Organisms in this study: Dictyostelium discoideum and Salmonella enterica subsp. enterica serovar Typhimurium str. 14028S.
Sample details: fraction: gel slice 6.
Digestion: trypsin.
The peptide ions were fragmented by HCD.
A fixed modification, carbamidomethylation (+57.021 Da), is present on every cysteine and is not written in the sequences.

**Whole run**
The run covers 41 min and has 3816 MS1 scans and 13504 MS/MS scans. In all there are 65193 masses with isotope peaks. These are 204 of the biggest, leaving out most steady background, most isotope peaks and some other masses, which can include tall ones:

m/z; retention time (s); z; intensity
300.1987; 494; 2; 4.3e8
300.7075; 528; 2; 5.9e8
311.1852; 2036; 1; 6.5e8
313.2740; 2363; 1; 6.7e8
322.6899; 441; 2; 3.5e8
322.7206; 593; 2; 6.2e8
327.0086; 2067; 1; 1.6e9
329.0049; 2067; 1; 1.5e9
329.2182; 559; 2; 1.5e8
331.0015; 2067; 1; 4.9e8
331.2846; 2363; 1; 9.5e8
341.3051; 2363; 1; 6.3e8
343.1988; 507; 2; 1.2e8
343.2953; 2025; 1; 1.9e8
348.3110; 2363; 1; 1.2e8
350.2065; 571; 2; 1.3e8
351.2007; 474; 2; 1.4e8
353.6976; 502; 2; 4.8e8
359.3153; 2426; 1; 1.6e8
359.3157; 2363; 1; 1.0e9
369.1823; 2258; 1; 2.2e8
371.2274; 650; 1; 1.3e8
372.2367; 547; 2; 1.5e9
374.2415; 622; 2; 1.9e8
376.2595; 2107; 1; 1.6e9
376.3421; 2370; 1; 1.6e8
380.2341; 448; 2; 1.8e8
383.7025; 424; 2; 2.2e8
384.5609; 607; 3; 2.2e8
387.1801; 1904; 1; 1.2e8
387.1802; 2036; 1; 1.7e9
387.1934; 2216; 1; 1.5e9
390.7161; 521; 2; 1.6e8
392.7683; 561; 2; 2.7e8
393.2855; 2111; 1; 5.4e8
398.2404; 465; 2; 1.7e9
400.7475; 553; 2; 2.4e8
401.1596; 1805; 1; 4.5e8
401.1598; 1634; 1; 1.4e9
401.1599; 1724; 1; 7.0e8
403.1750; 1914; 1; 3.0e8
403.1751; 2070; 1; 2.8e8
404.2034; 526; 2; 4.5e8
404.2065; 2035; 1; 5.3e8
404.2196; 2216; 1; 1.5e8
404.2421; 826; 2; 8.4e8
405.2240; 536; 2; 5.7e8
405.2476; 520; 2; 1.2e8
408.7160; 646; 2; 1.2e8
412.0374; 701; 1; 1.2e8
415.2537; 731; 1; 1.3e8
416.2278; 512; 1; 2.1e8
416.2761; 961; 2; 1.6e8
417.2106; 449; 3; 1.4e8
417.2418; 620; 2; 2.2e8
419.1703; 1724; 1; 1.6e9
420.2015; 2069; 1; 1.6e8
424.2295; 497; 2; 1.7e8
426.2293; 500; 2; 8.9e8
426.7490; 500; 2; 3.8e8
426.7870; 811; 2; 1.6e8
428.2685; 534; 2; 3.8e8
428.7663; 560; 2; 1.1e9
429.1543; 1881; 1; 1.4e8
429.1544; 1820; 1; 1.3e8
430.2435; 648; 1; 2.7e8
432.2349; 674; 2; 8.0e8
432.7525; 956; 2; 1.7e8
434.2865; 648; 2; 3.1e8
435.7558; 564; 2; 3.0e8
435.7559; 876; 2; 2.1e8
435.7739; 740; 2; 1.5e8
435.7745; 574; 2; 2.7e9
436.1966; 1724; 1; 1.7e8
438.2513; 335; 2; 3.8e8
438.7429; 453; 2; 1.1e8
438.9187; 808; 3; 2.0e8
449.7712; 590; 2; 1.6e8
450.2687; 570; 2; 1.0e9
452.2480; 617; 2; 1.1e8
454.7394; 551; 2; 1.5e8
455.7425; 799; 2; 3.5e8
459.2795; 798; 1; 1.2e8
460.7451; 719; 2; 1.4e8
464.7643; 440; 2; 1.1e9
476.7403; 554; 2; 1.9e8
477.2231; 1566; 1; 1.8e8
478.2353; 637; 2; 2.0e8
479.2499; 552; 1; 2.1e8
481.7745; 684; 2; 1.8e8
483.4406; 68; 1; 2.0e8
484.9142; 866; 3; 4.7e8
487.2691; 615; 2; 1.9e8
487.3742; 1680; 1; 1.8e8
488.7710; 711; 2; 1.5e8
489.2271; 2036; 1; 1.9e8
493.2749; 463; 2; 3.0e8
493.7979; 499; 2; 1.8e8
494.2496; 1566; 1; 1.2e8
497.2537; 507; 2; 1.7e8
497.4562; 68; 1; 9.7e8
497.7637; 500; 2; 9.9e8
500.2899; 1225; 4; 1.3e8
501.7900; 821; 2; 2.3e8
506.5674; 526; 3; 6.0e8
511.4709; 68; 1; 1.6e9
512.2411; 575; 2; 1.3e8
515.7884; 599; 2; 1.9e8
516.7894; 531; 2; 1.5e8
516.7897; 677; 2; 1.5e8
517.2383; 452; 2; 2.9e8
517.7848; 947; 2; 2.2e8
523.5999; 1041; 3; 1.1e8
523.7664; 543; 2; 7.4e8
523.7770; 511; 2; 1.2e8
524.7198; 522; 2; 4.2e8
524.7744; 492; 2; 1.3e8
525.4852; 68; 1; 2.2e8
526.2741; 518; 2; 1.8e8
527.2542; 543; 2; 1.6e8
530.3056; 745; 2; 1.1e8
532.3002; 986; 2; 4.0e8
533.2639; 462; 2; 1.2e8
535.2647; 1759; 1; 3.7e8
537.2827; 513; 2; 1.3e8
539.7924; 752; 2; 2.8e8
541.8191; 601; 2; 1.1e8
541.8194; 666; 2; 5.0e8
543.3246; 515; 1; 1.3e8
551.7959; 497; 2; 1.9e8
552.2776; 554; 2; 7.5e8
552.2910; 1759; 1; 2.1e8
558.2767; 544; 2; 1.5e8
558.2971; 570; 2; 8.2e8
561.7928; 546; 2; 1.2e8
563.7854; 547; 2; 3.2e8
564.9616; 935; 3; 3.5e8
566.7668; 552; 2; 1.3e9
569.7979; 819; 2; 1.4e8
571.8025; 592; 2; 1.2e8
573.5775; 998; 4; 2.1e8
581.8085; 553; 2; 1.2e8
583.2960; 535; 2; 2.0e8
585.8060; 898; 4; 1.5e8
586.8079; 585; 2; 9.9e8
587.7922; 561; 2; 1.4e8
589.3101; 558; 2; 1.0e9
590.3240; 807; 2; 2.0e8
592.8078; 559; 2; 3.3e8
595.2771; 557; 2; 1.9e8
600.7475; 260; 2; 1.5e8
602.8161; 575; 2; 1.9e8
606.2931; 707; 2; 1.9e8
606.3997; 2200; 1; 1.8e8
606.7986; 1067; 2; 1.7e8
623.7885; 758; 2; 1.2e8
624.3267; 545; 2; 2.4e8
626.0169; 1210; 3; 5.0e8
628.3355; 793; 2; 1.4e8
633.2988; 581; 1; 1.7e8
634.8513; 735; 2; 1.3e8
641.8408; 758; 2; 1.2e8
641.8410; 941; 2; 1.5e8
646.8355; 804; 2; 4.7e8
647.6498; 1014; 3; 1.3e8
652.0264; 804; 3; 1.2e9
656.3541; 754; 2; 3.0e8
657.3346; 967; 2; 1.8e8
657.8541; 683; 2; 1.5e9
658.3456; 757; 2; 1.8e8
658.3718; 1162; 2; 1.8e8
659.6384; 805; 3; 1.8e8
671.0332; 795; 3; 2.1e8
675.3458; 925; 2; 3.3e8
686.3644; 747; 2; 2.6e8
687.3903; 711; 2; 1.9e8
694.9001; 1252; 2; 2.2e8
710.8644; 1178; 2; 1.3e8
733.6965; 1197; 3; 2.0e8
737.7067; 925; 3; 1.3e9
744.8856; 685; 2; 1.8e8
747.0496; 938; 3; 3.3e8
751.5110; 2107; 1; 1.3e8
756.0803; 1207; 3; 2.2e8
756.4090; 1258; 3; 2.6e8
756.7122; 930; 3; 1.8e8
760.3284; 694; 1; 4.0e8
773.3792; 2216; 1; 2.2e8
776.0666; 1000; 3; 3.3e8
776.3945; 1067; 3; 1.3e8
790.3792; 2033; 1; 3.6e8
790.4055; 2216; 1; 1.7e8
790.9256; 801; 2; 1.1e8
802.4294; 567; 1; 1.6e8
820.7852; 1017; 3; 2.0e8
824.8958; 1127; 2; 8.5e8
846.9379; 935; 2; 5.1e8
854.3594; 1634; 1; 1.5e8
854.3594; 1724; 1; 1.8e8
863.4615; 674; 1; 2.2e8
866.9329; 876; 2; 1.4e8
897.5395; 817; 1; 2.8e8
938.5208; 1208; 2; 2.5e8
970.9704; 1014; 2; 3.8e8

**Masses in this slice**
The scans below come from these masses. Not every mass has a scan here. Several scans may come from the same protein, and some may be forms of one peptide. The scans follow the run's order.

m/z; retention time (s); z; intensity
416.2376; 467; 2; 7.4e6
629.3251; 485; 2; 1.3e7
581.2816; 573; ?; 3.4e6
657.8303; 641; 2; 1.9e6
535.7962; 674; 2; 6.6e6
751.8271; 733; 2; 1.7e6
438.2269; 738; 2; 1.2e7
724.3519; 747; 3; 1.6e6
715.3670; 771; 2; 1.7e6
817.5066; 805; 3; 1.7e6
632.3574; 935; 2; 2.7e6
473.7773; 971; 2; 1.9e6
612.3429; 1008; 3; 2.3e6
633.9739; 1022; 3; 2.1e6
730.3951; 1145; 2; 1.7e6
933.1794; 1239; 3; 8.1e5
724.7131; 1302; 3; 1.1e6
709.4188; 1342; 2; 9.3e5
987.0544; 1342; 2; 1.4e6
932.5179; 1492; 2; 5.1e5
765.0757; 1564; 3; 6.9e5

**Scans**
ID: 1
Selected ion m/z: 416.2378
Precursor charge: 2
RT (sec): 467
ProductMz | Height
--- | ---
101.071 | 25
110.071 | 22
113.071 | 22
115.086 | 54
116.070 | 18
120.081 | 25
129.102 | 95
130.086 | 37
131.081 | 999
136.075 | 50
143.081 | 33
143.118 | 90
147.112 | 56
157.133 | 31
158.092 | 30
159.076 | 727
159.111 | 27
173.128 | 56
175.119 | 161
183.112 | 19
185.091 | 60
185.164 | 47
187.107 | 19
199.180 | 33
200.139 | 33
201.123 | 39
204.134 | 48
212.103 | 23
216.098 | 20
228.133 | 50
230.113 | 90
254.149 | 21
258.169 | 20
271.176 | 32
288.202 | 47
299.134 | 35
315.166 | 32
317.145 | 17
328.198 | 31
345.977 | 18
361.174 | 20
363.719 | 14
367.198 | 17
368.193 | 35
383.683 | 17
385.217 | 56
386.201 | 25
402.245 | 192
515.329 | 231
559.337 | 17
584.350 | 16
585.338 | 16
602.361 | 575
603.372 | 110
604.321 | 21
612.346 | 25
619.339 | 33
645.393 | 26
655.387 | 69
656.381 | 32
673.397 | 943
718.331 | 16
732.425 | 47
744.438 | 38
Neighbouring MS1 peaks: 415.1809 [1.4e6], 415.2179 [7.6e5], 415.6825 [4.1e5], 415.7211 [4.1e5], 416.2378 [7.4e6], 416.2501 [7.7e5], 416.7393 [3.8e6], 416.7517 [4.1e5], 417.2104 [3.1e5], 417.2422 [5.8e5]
Possible peptides:
- SAASINLR, 0.99
From: SH3 domain-containing protein (DDB_G0284997, Q54NT2)
Peak assignments:
y1 175.119
y2 288.202
y3 402.245
y4 515.329
y4++ 258.169
y5 602.361
y6 673.397
y7 744.438
b2 159.076
b3 230.113
b4 317.145
y1-NH3 158.092
y2-NH3 271.176
y3-NH3 385.217
y5-H2O 584.350
y5-NH3 585.338
y6-H2O 655.387
y6-H2O++ 328.198
y7-H2O++ 363.719
b3-H2O 212.103
b4-H2O 299.134
a2 131.081
internal AA-CO 115.086
internal AA 143.081
internal SI-CO 173.128
internal SI-H2O 183.112
internal IN-CO 200.139
internal SI 201.123
internal IN 228.133
internal SIN 315.166
internal ASIN 386.201

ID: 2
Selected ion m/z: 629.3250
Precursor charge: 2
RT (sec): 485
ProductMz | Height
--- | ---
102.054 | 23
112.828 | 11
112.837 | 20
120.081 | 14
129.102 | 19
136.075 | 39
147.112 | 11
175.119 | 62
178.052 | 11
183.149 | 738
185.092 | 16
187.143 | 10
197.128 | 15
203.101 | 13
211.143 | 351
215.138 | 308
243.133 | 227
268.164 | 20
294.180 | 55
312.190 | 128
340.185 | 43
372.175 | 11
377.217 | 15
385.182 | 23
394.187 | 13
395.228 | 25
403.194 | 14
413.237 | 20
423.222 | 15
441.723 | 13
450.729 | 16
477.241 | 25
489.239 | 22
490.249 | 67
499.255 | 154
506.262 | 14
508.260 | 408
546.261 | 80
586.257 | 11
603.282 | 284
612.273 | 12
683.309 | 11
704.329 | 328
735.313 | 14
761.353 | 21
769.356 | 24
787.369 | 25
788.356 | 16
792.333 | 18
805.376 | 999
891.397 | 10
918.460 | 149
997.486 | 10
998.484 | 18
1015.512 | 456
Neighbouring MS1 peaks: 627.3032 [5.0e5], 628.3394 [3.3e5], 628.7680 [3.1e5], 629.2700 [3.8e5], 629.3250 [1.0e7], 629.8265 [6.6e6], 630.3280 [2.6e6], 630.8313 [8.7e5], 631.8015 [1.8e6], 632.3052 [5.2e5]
Possible peptides:
- IEPITTGGGQER, 0.99
From: Probable cysteine desulfurase, mitochondrial (nfs1, Q54X04)
Peak assignments:
y1 175.119
y4 489.239
y5 546.261
y6 603.282
y7 704.329
y8 805.376
y8++ 403.194
y9 918.460
y10 1015.512
y10++ 508.260
b2 243.133
b3 340.185
y6-NH3 586.257
y8-H2O 787.369
y8-NH3 788.356
y8-H2O++ 394.187
y9-H2O++ 450.729
y10-NH3 998.484
y10-H2O++ 499.255
a2 215.138
a3 312.190
internal PI-CO 183.149
internal TT-H2O 185.092
internal TT 203.101
internal PI 211.143
internal PITT 413.237
imm E 102.054

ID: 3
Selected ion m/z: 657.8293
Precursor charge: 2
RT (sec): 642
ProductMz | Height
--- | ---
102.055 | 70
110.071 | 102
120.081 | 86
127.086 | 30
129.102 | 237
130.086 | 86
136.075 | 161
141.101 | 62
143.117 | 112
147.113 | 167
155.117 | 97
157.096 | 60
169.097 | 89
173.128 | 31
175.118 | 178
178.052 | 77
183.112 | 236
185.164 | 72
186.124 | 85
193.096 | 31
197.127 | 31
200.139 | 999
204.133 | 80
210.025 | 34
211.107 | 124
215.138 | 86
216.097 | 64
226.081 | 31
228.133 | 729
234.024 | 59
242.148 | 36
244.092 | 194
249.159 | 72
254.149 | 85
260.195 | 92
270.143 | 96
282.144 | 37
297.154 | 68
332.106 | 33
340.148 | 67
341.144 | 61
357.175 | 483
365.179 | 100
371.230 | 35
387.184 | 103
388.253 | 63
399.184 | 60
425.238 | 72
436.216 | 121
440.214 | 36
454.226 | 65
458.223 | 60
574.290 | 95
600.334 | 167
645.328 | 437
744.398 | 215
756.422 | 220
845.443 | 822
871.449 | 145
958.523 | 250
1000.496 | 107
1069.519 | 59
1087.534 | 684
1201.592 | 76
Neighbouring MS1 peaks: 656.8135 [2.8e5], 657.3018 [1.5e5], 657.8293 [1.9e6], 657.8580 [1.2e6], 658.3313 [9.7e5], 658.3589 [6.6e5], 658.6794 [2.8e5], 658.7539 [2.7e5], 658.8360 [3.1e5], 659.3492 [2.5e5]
Possible peptides:
- NLSEDVGPDQLK, 0.99
From: Polyadenylate-binding protein 1-A (pabpc1A, Q54BM2)
Peak assignments:
y1 147.113
y2 260.195
y3 388.253
y5 600.334
y7 756.422
y8 871.449
y9 1000.496
y10 1087.534
b2 228.133
y1-H2O 129.102
y1-NH3 130.086
y3-NH3 371.230
y10-H2O 1069.519
b2-NH3 211.107
b3-H2O 297.154
a2 200.139
internal VGP 254.149
internal SED 332.106
internal PDQ 341.144
internal DQL 357.175
internal PDQL 454.226
imm E 102.055

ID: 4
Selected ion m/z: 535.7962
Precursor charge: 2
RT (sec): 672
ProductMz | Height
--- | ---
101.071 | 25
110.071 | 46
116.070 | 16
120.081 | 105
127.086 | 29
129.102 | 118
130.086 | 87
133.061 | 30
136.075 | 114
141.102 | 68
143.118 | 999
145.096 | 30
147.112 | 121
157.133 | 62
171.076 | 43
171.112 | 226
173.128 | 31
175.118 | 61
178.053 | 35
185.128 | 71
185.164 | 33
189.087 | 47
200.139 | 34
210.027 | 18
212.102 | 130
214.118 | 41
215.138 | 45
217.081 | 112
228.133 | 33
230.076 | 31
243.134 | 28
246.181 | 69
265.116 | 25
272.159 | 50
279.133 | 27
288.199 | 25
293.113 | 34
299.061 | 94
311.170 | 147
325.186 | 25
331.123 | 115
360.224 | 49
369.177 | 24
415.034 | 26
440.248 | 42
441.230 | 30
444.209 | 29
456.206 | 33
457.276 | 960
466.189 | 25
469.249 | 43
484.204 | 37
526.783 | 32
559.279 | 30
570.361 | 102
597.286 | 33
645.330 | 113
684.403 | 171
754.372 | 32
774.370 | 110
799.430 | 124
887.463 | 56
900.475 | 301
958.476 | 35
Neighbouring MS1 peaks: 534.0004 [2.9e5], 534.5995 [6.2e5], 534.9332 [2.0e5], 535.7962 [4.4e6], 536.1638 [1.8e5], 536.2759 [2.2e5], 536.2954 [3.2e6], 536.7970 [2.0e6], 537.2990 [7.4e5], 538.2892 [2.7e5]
Possible peptides:
- GITDNIPNVK, 0.99
From: Probable cysteine desulfurase, mitochondrial (nfs1, Q54X04)
Peak assignments:
y1 147.112
y2 246.181
y3 360.224
y4 457.276
y5 570.361
y6 684.403
y7 799.430
y8 900.475
b2 171.112
b3 272.159
y1-H2O 129.102
y1-NH3 130.086
y4-NH3 440.248
b4-H2O 369.177
b5-NH3 484.204
b6-NH3 597.286
a2 143.118
internal TD-CO 189.087
internal NI-CO 200.139
internal PN 212.102
internal NV 214.118
internal IT 215.138
internal TD 217.081
internal NI 228.133
internal DN 230.076
internal PNV 311.170
internal NIP 325.186
internal TDN 331.123
internal ITDN 444.209

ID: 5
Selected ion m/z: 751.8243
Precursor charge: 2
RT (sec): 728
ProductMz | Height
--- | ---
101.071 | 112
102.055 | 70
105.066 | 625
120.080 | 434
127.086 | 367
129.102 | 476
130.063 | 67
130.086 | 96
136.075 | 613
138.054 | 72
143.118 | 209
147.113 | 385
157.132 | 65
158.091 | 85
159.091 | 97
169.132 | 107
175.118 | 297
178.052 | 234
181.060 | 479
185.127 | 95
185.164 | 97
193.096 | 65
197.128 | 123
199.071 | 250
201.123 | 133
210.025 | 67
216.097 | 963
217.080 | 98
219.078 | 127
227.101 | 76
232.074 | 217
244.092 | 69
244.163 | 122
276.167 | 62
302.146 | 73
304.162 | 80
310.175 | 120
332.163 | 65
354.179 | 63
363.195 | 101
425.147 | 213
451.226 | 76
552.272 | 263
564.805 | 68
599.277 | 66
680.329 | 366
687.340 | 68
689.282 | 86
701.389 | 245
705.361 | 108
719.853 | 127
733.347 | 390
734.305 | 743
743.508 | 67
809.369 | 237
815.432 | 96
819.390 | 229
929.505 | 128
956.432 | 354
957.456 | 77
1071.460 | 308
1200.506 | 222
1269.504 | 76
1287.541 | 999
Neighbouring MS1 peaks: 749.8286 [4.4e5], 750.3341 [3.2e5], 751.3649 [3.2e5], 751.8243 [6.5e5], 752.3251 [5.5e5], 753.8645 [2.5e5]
Possible peptides:
- SQSEDFEQTFER, 0.99
From: Uncharacterized protein (DDB_G0290219, Q54GE0)
Peak assignments:
y1 175.118
y2 304.162
y3 451.226
y4 552.272
y5 680.329
y6 809.369
y7 956.432
y8 1071.460
y9 1200.506
y10 1287.541
b2 216.097
y1-NH3 158.091
y10-H2O 1269.504
b2-NH3 199.071
imm Q 101.071
imm E 102.055
imm F 120.080

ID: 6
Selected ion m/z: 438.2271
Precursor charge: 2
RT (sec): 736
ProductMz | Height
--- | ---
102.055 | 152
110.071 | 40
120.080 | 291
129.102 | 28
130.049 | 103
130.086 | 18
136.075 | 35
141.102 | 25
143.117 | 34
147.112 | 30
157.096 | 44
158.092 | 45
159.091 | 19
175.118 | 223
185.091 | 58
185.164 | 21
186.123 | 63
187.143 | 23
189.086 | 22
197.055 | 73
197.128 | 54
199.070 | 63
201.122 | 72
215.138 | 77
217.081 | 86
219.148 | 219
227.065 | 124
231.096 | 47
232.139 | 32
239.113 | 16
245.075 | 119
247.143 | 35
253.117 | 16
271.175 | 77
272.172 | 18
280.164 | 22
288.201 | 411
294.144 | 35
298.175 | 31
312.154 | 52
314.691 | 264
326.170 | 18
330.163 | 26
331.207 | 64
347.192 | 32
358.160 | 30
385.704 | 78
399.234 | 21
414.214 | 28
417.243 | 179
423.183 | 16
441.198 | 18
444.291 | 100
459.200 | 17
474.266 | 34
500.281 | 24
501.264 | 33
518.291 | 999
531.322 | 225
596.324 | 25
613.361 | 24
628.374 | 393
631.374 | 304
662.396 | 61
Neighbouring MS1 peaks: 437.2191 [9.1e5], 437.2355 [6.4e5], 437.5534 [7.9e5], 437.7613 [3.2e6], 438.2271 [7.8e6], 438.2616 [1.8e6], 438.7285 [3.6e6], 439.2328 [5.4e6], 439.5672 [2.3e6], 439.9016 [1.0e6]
Possible peptides:
- DEITIER, 0.45
- anything else, 0.55
Peak assignments:
y1 175.118
y3 417.243
y4 518.291
y5 631.374
b2 245.075
b3 358.160
y1-NH3 158.092
y3-H2O 399.234
y4-H2O 500.281
y4-NH3 501.264
y5-H2O 613.361
b2-H2O 227.065
b4-H2O 441.198
a2 217.081
a3 330.163
imm E 102.055

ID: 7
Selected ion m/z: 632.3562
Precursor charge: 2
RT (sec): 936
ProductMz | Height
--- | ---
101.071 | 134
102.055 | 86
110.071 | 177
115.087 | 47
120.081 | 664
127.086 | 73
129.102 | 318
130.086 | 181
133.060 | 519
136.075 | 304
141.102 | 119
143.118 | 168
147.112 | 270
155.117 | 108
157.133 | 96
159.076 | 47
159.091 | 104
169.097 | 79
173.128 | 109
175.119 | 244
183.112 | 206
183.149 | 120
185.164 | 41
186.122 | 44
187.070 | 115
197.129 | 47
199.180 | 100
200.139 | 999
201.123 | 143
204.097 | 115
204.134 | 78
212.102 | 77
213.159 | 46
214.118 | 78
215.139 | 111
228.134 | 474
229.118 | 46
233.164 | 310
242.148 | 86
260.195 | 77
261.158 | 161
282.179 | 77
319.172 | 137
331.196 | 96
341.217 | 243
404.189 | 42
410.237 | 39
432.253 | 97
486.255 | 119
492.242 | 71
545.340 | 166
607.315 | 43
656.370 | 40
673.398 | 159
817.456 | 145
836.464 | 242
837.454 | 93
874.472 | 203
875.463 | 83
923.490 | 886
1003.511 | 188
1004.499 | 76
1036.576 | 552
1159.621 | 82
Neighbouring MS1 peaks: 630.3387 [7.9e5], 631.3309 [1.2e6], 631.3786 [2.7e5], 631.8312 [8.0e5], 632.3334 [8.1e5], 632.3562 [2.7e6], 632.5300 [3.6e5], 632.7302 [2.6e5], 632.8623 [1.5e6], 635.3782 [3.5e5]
Possible peptides:
- NLLSYQIISGR, 0.99
From: Uncharacterized protein (DDB_G0291452, Q54EM3)
Peak assignments:
y1 175.119
y3 319.172
y4 432.253
y5 545.340
y6 673.398
y7 836.464
y8 923.490
y9 1036.576
b2 228.134
b3 341.217
y6-NH3 656.370
b4-H2O 410.237
a2 200.139
internal LS-CO 173.128
internal LS-H2O 183.112
internal LS 201.123
internal QI 242.148
internal LSYQ 492.242
imm Q 101.071
imm Y 136.075

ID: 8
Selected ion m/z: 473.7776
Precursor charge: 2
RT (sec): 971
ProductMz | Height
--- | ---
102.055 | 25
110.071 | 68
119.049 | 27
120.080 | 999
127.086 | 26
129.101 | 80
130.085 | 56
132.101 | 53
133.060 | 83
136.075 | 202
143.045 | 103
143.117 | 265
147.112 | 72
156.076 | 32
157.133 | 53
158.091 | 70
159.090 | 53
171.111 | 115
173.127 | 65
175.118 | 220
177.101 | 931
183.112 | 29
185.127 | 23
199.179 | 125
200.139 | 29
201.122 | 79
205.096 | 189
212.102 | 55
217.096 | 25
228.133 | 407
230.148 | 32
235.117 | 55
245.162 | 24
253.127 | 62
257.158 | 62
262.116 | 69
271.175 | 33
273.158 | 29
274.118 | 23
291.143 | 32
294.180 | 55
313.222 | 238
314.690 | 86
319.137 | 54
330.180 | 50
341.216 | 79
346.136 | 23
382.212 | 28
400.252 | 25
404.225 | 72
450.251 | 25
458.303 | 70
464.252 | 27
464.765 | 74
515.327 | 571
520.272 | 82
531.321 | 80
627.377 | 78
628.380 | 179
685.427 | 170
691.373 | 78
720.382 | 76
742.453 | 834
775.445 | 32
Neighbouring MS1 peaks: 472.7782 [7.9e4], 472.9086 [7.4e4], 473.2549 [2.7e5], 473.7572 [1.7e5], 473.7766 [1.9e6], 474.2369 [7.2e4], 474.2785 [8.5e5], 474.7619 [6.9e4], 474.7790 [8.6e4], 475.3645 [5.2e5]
Possible peptides:
- GFGGLGGLLR, 0.98
From: Eukaryotic peptide chain release factor subunit 1 (erf1, Q9BMX0)
Peak assignments:
y1 175.118
y4 458.303
y5 515.327
y7 685.427
y8 742.453
b2 205.096
b3 262.116
b4 319.137
y1-NH3 158.091
y2-NH3 271.175
a2 177.101
a4 291.143
precursor-H2O++ 464.765
internal GL-CO 143.117
internal GL 171.111
internal GGL 228.133
internal LGGL 341.216
imm F 120.080

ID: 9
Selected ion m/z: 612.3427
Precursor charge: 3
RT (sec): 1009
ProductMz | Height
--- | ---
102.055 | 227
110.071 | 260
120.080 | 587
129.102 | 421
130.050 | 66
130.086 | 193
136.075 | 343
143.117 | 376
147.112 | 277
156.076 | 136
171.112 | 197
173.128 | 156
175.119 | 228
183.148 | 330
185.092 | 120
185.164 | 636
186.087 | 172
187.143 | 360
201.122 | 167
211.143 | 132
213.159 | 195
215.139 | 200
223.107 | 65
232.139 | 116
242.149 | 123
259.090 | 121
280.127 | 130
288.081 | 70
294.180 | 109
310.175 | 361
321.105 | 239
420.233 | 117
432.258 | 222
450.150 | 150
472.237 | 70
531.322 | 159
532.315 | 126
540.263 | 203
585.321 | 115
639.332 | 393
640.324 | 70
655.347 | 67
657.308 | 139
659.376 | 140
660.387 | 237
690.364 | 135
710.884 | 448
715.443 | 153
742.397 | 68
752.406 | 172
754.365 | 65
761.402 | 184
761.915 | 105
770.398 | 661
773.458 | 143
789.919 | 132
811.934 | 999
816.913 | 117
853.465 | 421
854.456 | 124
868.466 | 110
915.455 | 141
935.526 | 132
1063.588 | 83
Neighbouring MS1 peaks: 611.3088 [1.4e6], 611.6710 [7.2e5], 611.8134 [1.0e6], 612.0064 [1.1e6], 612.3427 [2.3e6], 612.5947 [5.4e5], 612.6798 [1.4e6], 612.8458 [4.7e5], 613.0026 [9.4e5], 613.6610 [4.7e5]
Possible peptides:
- ANLKDDLPITIVTEYK with an M+2 precursor, 0.99
From: Uncharacterized protein (DDB_G0272801, Q556K7)
Peak assignments:
y1 147.112
y2 310.175
y4 540.263
y5 639.332
y6 752.406
y7 853.465
y9 1063.588
y9++ 532.315
b2 186.087
b6 657.308
b7 770.398
y1-H2O 129.102
y1-NH3 130.086
internal LKDD 472.237
imm E 102.055
imm Y 136.075

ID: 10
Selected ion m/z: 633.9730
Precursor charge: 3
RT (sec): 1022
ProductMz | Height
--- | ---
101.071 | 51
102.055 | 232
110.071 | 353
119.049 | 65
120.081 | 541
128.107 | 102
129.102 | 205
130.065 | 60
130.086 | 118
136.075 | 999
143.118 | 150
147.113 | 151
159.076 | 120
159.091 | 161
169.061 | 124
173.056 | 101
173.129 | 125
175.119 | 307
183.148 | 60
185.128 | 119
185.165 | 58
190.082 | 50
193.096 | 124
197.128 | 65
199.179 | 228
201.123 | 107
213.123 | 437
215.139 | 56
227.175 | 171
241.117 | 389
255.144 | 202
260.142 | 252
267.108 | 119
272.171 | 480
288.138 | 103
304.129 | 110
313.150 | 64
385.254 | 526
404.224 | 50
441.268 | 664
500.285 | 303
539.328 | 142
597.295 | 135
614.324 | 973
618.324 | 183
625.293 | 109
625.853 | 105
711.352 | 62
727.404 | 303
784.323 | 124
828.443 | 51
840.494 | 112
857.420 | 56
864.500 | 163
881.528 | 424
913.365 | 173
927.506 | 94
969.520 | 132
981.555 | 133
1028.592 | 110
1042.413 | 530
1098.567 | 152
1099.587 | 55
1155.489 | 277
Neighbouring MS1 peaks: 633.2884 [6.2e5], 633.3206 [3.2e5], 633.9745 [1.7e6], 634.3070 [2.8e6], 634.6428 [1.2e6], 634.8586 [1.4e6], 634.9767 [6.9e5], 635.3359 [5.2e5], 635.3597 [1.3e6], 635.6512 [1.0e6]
Possible peptides:
- EGYDSLHEELLNDLPR, 0.99
From: SH3 domain-containing protein (DDB_G0284997, Q54NT2)
Peak assignments:
y1 175.119
y2 272.171
y3 385.254
y4 500.285
y5 614.324
y6 727.404
y7 840.494
y8 969.520
y9 1098.567
y10++ 618.324
y14++ 857.420
y2-NH3 255.144
y5-NH3 597.295
b2-H2O 169.061
b7-H2O 784.323
b8-H2O 913.365
b9-H2O 1042.413
b10-H2O 1155.489
a1 102.055
a2 159.076
internal SL-CO 173.129
internal LL-CO 199.179
internal SL 201.123
internal LL 227.175
internal HE 267.108
imm H 110.071
imm Y 136.075

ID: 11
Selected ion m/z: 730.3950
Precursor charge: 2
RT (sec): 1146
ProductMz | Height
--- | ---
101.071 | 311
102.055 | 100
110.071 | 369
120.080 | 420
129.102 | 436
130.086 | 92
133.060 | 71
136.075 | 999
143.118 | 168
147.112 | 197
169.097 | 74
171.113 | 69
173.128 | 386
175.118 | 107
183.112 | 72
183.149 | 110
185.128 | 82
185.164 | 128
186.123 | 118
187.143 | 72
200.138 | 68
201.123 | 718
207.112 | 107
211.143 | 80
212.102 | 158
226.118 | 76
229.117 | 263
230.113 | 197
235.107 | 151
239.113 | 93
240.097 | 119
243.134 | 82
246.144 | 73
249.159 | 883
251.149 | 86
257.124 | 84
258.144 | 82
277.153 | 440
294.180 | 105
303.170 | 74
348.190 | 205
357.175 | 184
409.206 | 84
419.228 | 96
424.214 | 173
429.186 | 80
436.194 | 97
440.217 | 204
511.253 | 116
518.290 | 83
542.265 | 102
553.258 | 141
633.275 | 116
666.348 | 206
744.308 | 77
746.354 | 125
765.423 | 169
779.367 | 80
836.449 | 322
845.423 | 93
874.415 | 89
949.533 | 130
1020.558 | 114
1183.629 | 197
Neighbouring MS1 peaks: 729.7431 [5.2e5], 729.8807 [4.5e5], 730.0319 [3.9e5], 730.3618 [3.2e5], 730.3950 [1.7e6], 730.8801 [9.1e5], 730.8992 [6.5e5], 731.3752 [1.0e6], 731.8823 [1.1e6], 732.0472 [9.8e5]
Possible peptides:
- YIYAIAVIENYK, 0.99
From: Uncharacterized protein DDB_G0289171 (DDB_G0289171, Q54HW8)
Peak assignments:
y1 147.112
y3 424.214
y4 553.258
y5 666.348
y7 836.449
y8 949.533
y9 1020.558
y10 1183.629
b2 277.153
b3 440.217
b4 511.253
y1-H2O 129.102
y1-NH3 130.086
a2 249.159
internal IYA 348.190
internal IEN 357.175
internal YAIA 419.228
imm E 102.055
imm Y 136.075

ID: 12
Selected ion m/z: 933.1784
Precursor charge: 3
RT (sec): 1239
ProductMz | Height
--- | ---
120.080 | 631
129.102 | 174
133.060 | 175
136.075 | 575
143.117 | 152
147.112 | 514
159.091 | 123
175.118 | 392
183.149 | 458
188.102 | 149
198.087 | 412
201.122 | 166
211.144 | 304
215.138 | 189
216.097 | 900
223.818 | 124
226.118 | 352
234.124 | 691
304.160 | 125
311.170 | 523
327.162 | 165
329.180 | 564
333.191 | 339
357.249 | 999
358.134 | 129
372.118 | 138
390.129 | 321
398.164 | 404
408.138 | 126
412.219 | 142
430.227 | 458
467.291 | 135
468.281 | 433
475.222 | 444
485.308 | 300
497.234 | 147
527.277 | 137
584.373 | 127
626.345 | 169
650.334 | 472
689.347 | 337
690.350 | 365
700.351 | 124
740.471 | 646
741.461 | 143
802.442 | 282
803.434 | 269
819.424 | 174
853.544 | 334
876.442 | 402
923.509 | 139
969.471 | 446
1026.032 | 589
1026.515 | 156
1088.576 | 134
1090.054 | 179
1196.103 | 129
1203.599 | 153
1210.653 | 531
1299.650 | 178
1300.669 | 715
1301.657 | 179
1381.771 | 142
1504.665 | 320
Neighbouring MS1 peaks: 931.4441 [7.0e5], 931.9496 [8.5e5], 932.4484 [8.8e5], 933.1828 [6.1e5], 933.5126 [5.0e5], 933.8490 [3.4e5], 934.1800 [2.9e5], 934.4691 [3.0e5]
Possible peptides:
- NTITPQTSLVTIM[Oxidation]AVNNEIGVVQPIK with an M+1 precursor, 0.90
From: Probable cysteine desulfurase, mitochondrial (nfs1, Q54X04)
Peak assignments:
y1 147.112
y3 357.249
y4 485.308
y5 584.373
y7 740.471
y8 853.544
b2 216.097
b3 329.180
b4 430.227
b5 527.277
y1-H2O 129.102
y4-NH3 468.281
b2-H2O 198.087
b3-H2O 311.170
b4-H2O 412.219
a2 188.102
internal TPQ 327.162
internal NNE 358.134
internal PQTSLV 626.345

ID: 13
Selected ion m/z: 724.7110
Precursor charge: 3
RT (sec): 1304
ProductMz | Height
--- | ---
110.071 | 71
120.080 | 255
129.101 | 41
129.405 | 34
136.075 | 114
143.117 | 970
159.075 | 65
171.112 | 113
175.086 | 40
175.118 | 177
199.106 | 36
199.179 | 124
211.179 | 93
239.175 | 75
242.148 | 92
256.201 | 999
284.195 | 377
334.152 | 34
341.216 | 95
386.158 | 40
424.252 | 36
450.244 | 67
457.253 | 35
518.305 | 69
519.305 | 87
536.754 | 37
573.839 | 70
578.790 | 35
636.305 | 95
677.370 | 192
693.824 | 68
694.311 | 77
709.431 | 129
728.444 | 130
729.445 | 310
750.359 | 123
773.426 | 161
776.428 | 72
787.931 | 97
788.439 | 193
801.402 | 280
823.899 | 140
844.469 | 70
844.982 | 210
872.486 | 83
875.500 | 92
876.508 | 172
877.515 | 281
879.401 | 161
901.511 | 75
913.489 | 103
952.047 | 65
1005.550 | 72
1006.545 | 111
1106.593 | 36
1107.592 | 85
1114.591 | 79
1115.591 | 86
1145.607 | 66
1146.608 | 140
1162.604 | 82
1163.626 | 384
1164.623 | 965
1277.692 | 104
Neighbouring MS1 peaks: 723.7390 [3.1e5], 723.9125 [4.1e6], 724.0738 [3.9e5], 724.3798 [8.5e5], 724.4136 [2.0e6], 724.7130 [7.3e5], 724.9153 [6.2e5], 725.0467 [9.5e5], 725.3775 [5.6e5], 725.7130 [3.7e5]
Possible peptides:
- LGLIQFLDDNEHVNLFQR with an M+1 precursor, 0.85
- LGLIQ[Deamidated]FLDDNEHVNLFQR, 0.05
Either deamidation, or the instrument picked a heavier isotope.
From: Vacuolar proton translocating ATPase 100 kDa subunit (vatM, Q54E04)
Peak assignments (first sequence):
y1 175.118
y3 450.244
y5 677.370
y6 776.428
y7 913.489
y7++ 457.253
y9++ 578.790
y10++ 636.305
y11++ 693.824
y12++ 750.359
y13++ 823.899
b2 171.112
b3 284.195
y14-NH3++ 879.401
a2 143.117
a3 256.201
internal IQ 242.148
imm H 110.071
imm F 120.080

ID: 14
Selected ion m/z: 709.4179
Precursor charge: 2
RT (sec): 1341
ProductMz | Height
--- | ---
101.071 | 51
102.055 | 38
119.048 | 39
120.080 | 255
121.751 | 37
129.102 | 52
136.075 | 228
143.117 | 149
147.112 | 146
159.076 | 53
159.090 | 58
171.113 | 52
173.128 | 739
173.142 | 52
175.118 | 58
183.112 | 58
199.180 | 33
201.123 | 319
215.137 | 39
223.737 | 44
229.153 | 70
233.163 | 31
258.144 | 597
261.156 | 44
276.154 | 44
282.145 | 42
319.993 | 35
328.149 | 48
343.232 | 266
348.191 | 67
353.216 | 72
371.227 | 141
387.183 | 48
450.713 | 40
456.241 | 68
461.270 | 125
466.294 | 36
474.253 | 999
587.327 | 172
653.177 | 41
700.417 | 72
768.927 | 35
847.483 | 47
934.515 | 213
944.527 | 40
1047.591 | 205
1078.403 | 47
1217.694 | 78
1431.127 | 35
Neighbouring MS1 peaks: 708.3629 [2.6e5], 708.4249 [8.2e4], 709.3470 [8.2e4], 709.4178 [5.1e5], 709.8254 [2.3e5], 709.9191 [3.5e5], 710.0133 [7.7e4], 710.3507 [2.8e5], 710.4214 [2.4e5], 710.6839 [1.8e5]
Possible peptides:
- SIGIISFLIPTEK, 0.99
From: Uncharacterized protein (DDB_G0272801, Q556K7)
Peak assignments:
y1 147.112
y2 276.154
y4 474.253
y5 587.327
y6 700.417
y7 847.483
y8 934.515
y9 1047.591
y11 1217.694
b2 201.123
b3 258.144
b4 371.227
y1-H2O 129.102
y4-H2O 456.241
b2-H2O 183.112
b4-H2O 353.216
b5-H2O 466.294
a2 173.128
a4 343.232
internal IG-CO 143.117
internal IG 171.113
internal PTE 328.149
internal ISF 348.191
internal IISF 461.270
imm E 102.055
imm F 120.080

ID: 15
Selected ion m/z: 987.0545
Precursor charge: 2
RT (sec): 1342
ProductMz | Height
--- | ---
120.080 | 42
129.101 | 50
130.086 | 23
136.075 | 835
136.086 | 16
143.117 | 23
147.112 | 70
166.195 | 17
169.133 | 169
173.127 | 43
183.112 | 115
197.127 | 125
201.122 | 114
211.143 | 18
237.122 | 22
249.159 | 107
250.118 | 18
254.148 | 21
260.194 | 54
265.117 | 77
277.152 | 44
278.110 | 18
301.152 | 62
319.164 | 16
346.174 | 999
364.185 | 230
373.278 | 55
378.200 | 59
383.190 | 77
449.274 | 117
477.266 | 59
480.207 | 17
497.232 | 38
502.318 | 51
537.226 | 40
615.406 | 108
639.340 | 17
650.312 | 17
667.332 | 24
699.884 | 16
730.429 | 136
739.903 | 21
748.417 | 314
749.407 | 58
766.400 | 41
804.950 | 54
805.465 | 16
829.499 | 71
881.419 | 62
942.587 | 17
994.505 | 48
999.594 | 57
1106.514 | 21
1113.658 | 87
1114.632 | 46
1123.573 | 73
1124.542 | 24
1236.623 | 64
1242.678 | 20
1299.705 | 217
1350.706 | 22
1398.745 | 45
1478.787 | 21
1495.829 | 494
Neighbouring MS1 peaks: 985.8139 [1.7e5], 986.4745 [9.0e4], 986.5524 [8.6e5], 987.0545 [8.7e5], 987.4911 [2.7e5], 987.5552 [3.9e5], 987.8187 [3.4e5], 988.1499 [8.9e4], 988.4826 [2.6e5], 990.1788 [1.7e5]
Possible peptides:
- VTYLPVGENGLVDLELLK with an M+1 precursor, 0.99
From: Probable cysteine desulfurase, mitochondrial (nfs1, Q54X04)
Peak assignments:
y1 147.112
y2 260.194
y3 373.278
y4 502.318
y5 615.406
y6 730.429
y7 829.499
y8 942.587
y9 999.594
y10 1113.658
y12 1299.705
y13++ 699.884
y14 1495.829
y14++ 748.417
y15++ 804.950
b2 201.122
b3 364.185
b4 477.266
b12 1242.678
y1-H2O 129.101
y1-NH3 130.086
y14-NH3 1478.787
y14-NH3++ 739.903
b2-H2O 183.112
b3-H2O 346.174
a2 173.127
a4 449.274
internal PV-CO 169.133
internal PV 197.127
internal LP 211.143
internal TY-CO 237.122
internal YL-CO 249.159
internal PVG 254.148
internal TY 265.117
internal YL 277.152
internal TYL 378.200
internal PVGE 383.190
internal PVGEN 497.232
imm Y 136.075

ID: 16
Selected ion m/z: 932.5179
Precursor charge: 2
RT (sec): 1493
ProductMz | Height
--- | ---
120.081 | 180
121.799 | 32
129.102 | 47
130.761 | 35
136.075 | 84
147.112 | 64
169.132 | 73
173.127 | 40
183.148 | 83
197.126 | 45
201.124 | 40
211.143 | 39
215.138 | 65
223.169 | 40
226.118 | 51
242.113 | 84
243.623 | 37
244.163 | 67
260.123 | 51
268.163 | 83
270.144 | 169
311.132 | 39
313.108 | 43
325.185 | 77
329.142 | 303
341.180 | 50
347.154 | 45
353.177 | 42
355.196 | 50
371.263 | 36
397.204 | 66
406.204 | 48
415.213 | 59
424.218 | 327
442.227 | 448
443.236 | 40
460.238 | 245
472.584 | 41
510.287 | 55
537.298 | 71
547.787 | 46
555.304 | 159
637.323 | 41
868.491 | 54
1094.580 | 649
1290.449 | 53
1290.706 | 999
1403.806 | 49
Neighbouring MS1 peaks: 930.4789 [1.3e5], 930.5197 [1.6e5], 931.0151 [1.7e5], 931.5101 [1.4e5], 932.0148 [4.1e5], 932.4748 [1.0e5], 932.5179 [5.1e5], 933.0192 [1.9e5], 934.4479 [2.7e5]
Possible peptides:
- ISSATLPVPESLLNFFK with an M+1 precursor, 0.90
From: Uncharacterized protein (DDB_G0291452, Q54EM3)
Peak assignments:
y1 147.112
y7 868.491
y9 1094.580
y9++ 547.787
y11 1290.706
y12 1403.806
b2 201.124
b5 460.238
y1-H2O 129.102
y3-NH3 424.218
b3-H2O 270.144
b4-H2O 341.180
b5-H2O 442.227
b6-H2O 555.304
a2 173.127
internal PV-CO 169.132
internal LP-CO 183.148
internal PV 197.126
internal LP 211.143
internal TL 215.138
internal SAT-H2O 242.113
internal SAT 260.123
internal SSAT 347.154
imm F 120.081

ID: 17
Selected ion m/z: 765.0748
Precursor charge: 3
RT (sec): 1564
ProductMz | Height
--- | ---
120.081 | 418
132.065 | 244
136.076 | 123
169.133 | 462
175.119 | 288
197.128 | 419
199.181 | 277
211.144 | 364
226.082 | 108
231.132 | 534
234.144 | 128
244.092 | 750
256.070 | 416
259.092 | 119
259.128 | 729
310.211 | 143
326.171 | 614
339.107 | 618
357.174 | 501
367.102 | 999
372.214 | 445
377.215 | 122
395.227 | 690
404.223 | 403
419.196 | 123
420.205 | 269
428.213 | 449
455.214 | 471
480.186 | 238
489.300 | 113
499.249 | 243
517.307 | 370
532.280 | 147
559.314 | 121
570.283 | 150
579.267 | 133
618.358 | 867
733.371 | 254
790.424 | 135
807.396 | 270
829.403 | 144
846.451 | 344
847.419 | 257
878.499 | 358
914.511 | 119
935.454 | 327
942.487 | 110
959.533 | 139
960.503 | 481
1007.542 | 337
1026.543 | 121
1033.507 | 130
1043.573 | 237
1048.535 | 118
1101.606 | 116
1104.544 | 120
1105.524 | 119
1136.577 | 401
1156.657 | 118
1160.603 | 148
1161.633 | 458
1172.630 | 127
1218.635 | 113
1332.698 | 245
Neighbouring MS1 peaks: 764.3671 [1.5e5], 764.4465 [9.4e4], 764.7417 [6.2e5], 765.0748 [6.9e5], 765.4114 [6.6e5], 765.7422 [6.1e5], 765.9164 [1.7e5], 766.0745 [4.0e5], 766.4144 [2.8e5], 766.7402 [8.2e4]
Possible peptides:
- ITGM[Oxidation]LLDSLPVEELFTLTQR with an M+1 precursor, 0.99
From: Polyadenylate-binding protein 1-A (pabpc1A, Q54BM2)
Peak assignments:
y1 175.119
y3 404.223
y4 517.307
y5 618.358
y7 878.499
y8 1007.542
y9 1136.577
y11 1332.698
b4 419.196
b5 532.280
b8 847.419
b9 960.503
y10-NH3 1218.635
b2-H2O 197.128
b8-H2O 829.403
b9-H2O 942.487
internal LPV 310.211
internal PVE 326.171
internal PVEE 455.214
imm F 120.081

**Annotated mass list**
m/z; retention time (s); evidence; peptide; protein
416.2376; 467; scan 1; SAASINLR; SH3 domain-containing protein (Q54NT2)
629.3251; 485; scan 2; IEPITTGGGQER; nfs1
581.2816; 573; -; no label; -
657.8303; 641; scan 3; NLSEDVGPDQLK; pabpc1A
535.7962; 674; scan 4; GITDNIPNVK; nfs1
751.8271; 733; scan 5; SQSEDFEQTFER; Uncharacterized protein (Q54GE0)
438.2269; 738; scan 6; DEITIER (only a guess); -
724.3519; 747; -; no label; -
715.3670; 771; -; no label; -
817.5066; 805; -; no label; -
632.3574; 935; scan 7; NLLSYQIISGR; Uncharacterized protein (Q54EM3)
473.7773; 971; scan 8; GFGGLGGLLR; erf1
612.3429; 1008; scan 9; ANLKDDLPITIVTEYK with an M+2 precursor; Uncharacterized protein (Q556K7)
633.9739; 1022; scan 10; EGYDSLHEELLNDLPR; SH3 domain-containing protein (Q54NT2)
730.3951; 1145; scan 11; YIYAIAVIENYK; DDB_G0289171
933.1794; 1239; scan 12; NTITPQTSLVTIM[Oxidation]AVNNEIGVVQPIK with an M+1 precursor; nfs1
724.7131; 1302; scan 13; LGLIQFLDDNEHVNLFQR with an M+1 precursor; vatM
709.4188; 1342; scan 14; SIGIISFLIPTEK; Uncharacterized protein (Q556K7)
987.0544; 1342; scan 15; VTYLPVGENGLVDLELLK with an M+1 precursor; nfs1
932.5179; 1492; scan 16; ISSATLPVPESLLNFFK with an M+1 precursor; Uncharacterized protein (Q54EM3)
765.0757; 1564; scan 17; ITGM[Oxidation]LLDSLPVEELFTLTQR with an M+1 precursor; pabpc1A

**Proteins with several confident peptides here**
- Scans 1 and 10: 2 peptides of SH3 domain-containing protein (DDB_G0284997, Q54NT2). These scans cover residues 175-190 and 249-256 of its 374 residues.
- Scans 2, 4, 12 and 15: 4 peptides of Probable cysteine desulfurase, mitochondrial (nfs1, Q54X04). These scans cover residues 166-209, 271-282 and 325-334 of its 450 residues.
- Scans 3 and 17: 2 peptides of Polyadenylate-binding protein 1-A (pabpc1A, Q54BM2). These scans cover residues 194-205 and 528-547 of its 565 residues.
- Scans 7 and 16: 2 peptides of Uncharacterized protein (DDB_G0291452, Q54EM3). These scans cover residues 241-251 and 495-511 of its 616 residues.
- Scans 9 and 14: 2 peptides of Uncharacterized protein (DDB_G0272801, Q556K7). These scans cover residues 237-252 and 429-441 of its 723 residues.